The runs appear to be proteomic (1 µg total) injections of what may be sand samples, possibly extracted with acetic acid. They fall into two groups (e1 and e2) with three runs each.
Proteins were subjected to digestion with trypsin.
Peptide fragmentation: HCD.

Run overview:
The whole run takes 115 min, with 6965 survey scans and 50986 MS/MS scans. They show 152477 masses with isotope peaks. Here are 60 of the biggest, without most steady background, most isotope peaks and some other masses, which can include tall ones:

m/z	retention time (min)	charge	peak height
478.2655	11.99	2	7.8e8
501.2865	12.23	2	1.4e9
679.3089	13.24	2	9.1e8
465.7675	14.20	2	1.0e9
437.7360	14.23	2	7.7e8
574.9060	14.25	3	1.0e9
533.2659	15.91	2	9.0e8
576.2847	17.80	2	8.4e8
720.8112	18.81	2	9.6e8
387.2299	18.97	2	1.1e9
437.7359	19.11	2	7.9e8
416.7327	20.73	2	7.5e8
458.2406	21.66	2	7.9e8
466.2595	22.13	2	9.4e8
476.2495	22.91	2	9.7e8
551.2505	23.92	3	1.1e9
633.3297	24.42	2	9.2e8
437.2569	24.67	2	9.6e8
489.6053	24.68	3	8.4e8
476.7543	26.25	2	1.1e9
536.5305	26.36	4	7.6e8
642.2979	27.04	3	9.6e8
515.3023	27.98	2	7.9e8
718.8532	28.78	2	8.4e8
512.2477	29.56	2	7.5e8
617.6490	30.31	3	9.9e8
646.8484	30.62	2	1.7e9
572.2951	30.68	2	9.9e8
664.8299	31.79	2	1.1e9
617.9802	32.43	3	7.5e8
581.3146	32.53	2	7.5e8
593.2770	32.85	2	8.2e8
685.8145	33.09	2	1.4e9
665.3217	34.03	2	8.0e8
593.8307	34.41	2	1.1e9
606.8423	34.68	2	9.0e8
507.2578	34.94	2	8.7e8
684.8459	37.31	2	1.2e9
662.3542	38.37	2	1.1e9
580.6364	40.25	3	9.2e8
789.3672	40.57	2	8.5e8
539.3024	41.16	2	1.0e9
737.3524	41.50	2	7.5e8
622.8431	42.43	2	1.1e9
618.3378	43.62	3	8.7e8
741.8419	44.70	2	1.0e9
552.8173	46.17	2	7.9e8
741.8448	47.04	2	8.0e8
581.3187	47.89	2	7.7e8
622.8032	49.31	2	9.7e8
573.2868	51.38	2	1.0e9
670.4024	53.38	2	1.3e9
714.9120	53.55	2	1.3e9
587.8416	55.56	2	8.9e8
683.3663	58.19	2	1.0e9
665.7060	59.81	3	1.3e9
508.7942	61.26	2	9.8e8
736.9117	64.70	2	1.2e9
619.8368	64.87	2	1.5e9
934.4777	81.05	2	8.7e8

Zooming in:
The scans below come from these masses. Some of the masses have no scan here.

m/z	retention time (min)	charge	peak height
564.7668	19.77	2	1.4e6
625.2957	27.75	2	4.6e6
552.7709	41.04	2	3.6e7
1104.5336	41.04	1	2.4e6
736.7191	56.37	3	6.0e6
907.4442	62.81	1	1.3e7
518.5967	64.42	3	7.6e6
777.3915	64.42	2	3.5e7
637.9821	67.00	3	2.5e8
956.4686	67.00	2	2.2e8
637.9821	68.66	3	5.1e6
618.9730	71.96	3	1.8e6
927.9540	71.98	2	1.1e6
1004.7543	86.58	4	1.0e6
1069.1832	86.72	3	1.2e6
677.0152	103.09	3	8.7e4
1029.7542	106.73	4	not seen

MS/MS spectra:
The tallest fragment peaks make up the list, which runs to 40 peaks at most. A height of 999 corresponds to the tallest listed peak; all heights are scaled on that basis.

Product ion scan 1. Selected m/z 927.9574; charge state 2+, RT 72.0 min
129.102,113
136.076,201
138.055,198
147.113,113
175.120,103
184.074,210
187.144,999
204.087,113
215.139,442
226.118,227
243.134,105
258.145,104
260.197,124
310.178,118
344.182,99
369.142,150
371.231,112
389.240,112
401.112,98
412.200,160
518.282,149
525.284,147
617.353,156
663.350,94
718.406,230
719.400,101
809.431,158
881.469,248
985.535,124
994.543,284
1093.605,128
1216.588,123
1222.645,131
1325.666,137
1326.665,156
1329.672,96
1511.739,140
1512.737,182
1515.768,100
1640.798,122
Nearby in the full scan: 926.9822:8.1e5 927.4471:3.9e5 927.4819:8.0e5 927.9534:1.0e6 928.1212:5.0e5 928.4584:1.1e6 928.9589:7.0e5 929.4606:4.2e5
Interpretation: TLEGECEVLYTVEEIK
P(correct): 0.99
Fragment assignments: 147.113: y1; 260.197: y2; 389.240: y3; 518.282: y4; 617.353: y5; 718.406: y6; 881.469: y7; 994.543: y8; 1093.605: y9; 1222.645: y10; 1325.666: y11; 1511.739: y13; 1640.798: y14; 215.139: b2; 344.182: b3; 129.102: y1-H2O; 371.231: y3-H2O; 187.144: a2; 243.134: internal LE; 136.076: imm Y; 1326.665: y11 isotope; 1512.737: y13 isotope

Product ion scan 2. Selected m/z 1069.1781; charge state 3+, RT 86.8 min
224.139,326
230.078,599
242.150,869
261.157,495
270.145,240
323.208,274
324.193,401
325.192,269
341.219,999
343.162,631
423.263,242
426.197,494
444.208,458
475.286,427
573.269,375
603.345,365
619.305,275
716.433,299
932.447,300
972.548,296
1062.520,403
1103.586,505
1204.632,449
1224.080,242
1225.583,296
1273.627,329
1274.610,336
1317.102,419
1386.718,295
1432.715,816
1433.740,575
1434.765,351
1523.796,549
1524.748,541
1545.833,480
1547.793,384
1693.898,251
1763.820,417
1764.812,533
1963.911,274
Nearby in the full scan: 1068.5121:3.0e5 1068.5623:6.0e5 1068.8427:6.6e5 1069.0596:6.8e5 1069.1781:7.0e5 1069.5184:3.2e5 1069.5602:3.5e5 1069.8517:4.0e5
Interpretation: no confident match

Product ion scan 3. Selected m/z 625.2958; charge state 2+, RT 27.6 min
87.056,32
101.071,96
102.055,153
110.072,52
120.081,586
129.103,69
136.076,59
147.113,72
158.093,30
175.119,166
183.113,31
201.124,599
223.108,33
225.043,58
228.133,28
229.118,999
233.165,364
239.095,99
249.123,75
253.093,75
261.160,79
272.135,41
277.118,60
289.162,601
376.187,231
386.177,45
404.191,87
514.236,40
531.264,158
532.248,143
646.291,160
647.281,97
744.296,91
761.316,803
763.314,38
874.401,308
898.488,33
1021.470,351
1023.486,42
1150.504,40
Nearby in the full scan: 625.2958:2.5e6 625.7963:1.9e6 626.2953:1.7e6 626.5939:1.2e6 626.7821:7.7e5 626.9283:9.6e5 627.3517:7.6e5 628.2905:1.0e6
Interpretation: VEFINDQN[Deamidated]NR
P(correct): 0.90
Alternatives: VEFIN[Deamidated]DQNNR (0.10)
The site of the modification is ambiguous.
Fragment assignments (top candidate): 175.119: y1; 289.162: y2; 404.191: y3; 532.248: y4; 647.281: y5; 761.316: y6; 874.401: y7; 1021.470: y8; 1150.504: y9; 229.118: b2; 376.187: b3; 158.093: y1-NH3; 272.135: y2-NH3; 386.177: y3-H2O; 514.236: y4-H2O; 744.296: y6-NH3; 201.124: a2; 228.133: internal IN; 233.165: internal FI-CO; 249.123: internal EF-CO; 261.160: internal FI; 277.118: internal EF; 87.056: imm N; 101.071: imm Q; 102.055: imm E; 120.081: imm F

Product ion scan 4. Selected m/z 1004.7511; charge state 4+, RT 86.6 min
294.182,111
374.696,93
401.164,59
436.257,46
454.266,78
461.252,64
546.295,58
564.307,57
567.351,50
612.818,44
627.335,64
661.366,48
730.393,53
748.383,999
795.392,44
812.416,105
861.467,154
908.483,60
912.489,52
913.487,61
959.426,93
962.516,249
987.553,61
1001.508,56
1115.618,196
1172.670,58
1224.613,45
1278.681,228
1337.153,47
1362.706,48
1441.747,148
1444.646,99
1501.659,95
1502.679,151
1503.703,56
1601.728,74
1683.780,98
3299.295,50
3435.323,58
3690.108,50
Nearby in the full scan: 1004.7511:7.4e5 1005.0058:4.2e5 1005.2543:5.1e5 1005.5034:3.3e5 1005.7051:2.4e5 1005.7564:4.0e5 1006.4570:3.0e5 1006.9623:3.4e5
Interpretation: SPTDLLNALSETVGPDTTAPHFAYIDDPITIPSTQSTK via the M+2 peak
P(correct): 0.85
Fragment assignments: 748.383: y7; 374.696: y7++; 861.467: y8; 962.516: y9; 1337.153: y25++; 401.164: b4; 627.335: b6; 812.416: b8; 795.392: b8-NH3; 1224.613: b12-H2O

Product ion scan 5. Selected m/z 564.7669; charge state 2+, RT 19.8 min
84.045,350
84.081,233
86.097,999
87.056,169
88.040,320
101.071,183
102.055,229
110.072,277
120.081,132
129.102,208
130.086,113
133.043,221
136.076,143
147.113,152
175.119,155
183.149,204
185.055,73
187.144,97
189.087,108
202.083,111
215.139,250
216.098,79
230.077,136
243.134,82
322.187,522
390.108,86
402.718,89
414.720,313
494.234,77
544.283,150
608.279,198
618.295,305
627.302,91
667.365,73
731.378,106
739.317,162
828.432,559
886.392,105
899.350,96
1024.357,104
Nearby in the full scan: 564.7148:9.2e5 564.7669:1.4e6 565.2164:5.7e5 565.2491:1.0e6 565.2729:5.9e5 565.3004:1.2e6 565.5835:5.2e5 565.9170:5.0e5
Interpretation: LEC[Carbamidomethyl]VESTYK
P(correct): 0.90
Fragment assignments: 147.113: y1; 627.302: y5; 886.392: y7; 243.134: b2; 129.102: y1-H2O; 130.086: y1-NH3; 215.139: a2; 84.045: imm E-H2O; 84.081: imm K-NH3; 86.097: imm L/I; 102.055: imm E; 133.043: imm C(cam); 136.076: imm Y
Likely also present: NDC[Carbamidomethyl]MNGDFR/2 at m/z 564.71, with 175.119: y1; 230.077: b2; 322.187: y2; 390.108: b3; 494.234: y4; 608.279: y5; 739.317: y6; 899.350: y7

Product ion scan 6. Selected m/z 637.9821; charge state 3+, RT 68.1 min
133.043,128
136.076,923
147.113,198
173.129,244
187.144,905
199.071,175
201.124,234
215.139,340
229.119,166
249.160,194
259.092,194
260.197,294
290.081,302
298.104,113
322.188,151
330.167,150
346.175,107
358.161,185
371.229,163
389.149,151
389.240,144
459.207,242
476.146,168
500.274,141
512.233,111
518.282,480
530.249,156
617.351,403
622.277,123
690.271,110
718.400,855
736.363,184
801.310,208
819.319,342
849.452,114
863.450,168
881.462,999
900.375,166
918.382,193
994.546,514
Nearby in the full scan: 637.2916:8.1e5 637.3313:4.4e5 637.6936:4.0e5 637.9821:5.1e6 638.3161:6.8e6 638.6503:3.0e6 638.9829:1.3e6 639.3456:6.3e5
Relative to scan 1, this peptide measures about 57.02 Da heavier. The peaks in common include scan 1's y1, y2, y3, y4, y5, y6, y7 and y8.
Interpretation: TLEGEC[Carbamidomethyl]EVLYTVEEIK
P(correct): 0.99
Fragment assignments: 147.113: y1; 260.197: y2; 389.240: y3; 518.282: y4; 617.351: y5; 718.400: y6; 881.462: y7; 994.546: y8; 215.139: b2; 530.249: b5; 690.271: b6; 819.319: b7; 918.382: b8; 371.229: y3-H2O; 500.274: y4-H2O; 863.450: y7-H2O; 512.233: b5-H2O; 801.310: b7-H2O; 900.375: b8-H2O; 187.144: a2; 173.129: internal TV-CO; 201.124: internal TV; 229.119: internal EV; 259.092: internal EE; 290.081: internal EC[Carbamidomethyl]; 330.167: internal TVE; 358.161: internal VEE; 389.149: internal C[Carbamidomethyl]EV; 459.207: internal TVEE; 476.146: internal EGEC[Carbamidomethyl]; 133.043: imm C(cam); 136.076: imm Y

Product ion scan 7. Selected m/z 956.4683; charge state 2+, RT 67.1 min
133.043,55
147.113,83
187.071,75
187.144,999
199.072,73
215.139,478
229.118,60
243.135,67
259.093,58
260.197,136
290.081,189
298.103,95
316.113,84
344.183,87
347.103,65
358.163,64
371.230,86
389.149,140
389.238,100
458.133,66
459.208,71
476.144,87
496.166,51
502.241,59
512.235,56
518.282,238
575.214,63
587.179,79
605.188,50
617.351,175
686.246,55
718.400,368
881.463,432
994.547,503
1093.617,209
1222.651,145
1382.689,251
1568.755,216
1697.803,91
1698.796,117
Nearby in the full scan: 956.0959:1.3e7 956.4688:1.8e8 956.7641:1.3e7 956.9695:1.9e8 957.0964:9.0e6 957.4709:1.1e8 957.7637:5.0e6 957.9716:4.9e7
Same neutral mass as scan 6, at another charge. The peaks in common include scan 6's y1, y2, y3, y4, y5, y6, y7 and y8.
Interpretation: TLEGEC[Carbamidomethyl]EVLYTVEEIK
P(correct): 0.99
Fragment assignments: 147.113: y1; 260.197: y2; 389.238: y3; 518.282: y4; 617.351: y5; 718.400: y6; 881.463: y7; 994.547: y8; 1093.617: y9; 1222.651: y10; 1382.689: y11; 1568.755: y13; 1697.803: y14; 215.139: b2; 344.183: b3; 371.230: y3-H2O; 512.235: b5-H2O; 187.144: a2; 187.071: internal EG; 229.118: internal EV; 243.135: internal LE; 259.093: internal EE; 290.081: internal EC[Carbamidomethyl]; 298.103: internal EGE-H2O; 316.113: internal EGE; 347.103: internal GEC[Carbamidomethyl]; 358.163: internal VEE; 389.149: internal C[Carbamidomethyl]EV; 459.208: internal TVEE; 476.144: internal EGEC[Carbamidomethyl]; 133.043: imm C(cam); 1698.796: y14 isotope

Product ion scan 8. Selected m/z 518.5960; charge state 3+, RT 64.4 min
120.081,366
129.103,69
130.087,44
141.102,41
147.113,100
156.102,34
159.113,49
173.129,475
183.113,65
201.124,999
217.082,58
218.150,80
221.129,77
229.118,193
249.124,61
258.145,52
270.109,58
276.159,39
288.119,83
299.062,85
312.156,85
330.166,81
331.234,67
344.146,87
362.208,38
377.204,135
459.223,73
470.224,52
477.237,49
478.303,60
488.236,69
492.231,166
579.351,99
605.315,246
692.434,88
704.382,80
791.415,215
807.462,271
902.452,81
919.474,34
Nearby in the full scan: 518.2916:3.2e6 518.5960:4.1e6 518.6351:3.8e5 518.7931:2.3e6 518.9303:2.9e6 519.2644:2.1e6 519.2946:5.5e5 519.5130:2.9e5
Interpretation: SLADTFQSVIDTEK
P(correct): 0.99
Fragment assignments: 147.113: y1; 276.159: y2; 377.204: y3; 492.231: y4; 605.315: y5; 704.382: y6; 791.415: y7; 919.474: y8; 201.124: b2; 488.236: b5; 129.103: y1-H2O; 130.087: y1-NH3; 258.145: y2-H2O; 902.452: y8-NH3; 183.113: b2-H2O; 470.224: b5-H2O; 173.129: a2; 217.082: internal DT; 221.129: internal TF-CO; 229.118: internal ID; 249.124: internal TF; 270.109: internal ADT-H2O; 288.119: internal ADT; 312.156: internal IDT-H2O; 330.166: internal IDT; 120.081: imm F

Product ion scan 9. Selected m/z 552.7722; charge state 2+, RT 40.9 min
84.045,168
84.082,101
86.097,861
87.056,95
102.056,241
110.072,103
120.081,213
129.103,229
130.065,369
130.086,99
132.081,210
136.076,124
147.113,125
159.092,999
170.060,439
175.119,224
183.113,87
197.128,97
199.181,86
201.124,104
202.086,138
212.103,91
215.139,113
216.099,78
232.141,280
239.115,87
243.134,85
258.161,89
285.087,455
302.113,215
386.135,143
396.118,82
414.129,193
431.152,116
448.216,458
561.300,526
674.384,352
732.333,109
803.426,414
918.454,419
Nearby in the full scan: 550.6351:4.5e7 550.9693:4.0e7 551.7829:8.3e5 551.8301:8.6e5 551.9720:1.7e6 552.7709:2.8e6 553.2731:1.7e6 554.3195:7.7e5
Interpretation: WDELLSEGR
P(correct): 0.99
Fragment assignments: 175.119: y1; 232.141: y2; 448.216: y4; 561.300: y5; 674.384: y6; 803.426: y7; 918.454: y8; 302.113: b2; 431.152: b3; 216.099: y4-NH3++; 183.113: internal LS-H2O; 201.124: internal LS; 215.139: internal EL-CO; 243.134: internal EL; 84.045: imm E-H2O; 86.097: imm L/I; 102.056: imm E; 159.092: imm W

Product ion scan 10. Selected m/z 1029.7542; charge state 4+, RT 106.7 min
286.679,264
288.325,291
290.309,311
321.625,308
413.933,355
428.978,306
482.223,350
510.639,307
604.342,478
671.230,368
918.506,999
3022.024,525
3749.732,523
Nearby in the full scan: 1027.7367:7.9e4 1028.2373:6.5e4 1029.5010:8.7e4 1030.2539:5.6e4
Interpretation: GILAYTEDQVVSTDFVSDPHSSIFDAGAC[Carbamidomethyl]ISLNPNFVK via the M+2 peak
P(correct): 0.60
Fragment assignments: 604.342: y5; 918.506: y8

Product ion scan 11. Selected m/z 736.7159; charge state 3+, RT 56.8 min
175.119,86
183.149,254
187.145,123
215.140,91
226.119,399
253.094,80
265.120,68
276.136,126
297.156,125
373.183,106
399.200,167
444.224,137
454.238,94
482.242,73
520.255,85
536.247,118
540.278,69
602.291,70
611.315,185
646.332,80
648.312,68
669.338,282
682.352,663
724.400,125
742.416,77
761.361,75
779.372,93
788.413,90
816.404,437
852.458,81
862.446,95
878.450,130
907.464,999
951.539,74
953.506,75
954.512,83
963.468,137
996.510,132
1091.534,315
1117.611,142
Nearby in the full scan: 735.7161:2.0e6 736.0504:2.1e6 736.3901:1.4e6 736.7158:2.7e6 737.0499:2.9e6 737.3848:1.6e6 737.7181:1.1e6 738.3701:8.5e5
Interpretation: FPQAPQFFQPIPQPSVHDK
P(correct): 0.95
Fragment assignments: 399.200: y3; 682.352: y6; 907.464: y8; 454.238: y8++; 1117.611: y10; 373.183: b3; 444.224: b4; 669.338: b6; 816.404: b7; 963.468: b8; 1091.534: b9; 788.413: a7; 226.119: internal PQ; 253.094: internal HD; 276.136: internal QF; 297.156: internal PQA; 520.255: internal PQFF; 536.247: internal PSVHD; 646.332: internal PQPSVH; 648.312: internal PQFFQ

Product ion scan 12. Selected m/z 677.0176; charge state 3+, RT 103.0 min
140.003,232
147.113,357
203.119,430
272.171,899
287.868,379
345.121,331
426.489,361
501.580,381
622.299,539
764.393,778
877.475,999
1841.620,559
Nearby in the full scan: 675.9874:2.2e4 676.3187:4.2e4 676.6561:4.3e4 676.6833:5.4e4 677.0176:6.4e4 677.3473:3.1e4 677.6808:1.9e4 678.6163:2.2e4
Interpretation: FMETLMVDALINAGDFLK via the M+1 peak
P(correct): 0.60
Fragment assignments: 147.113: y1; 764.393: y7; 877.475: y8; 622.299: b5

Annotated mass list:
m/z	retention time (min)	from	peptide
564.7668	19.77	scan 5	LEC[Carbamidomethyl]VESTYK
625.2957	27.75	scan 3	VEFINDQN[Deamidated]NR (site uncertain)
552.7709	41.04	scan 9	WDELLSEGR
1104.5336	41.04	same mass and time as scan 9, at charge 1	WDELLSEGR
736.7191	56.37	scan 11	FPQAPQFFQPIPQPSVHDK
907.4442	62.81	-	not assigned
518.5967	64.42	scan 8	SLADTFQSVIDTEK
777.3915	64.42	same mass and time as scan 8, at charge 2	SLADTFQSVIDTEK
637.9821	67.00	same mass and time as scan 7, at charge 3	TLEGEC[Carbamidomethyl]EVLYTVEEIK
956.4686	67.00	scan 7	TLEGEC[Carbamidomethyl]EVLYTVEEIK
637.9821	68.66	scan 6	TLEGEC[Carbamidomethyl]EVLYTVEEIK
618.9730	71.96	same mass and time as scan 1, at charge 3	TLEGECEVLYTVEEIK
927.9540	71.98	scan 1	TLEGECEVLYTVEEIK
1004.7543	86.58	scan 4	SPTDLLNALSETVGPDTTAPHFAYIDDPITIPSTQSTK via the M+2 peak
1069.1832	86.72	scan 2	not assigned
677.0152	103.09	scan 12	FMETLMVDALINAGDFLK via the M+1 peak (uncertain)
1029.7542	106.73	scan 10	GILAYTEDQVVSTDFVSDPHSSIFDAGAC[Carbamidomethyl]ISLNPNFVK via the M+2 peak (uncertain)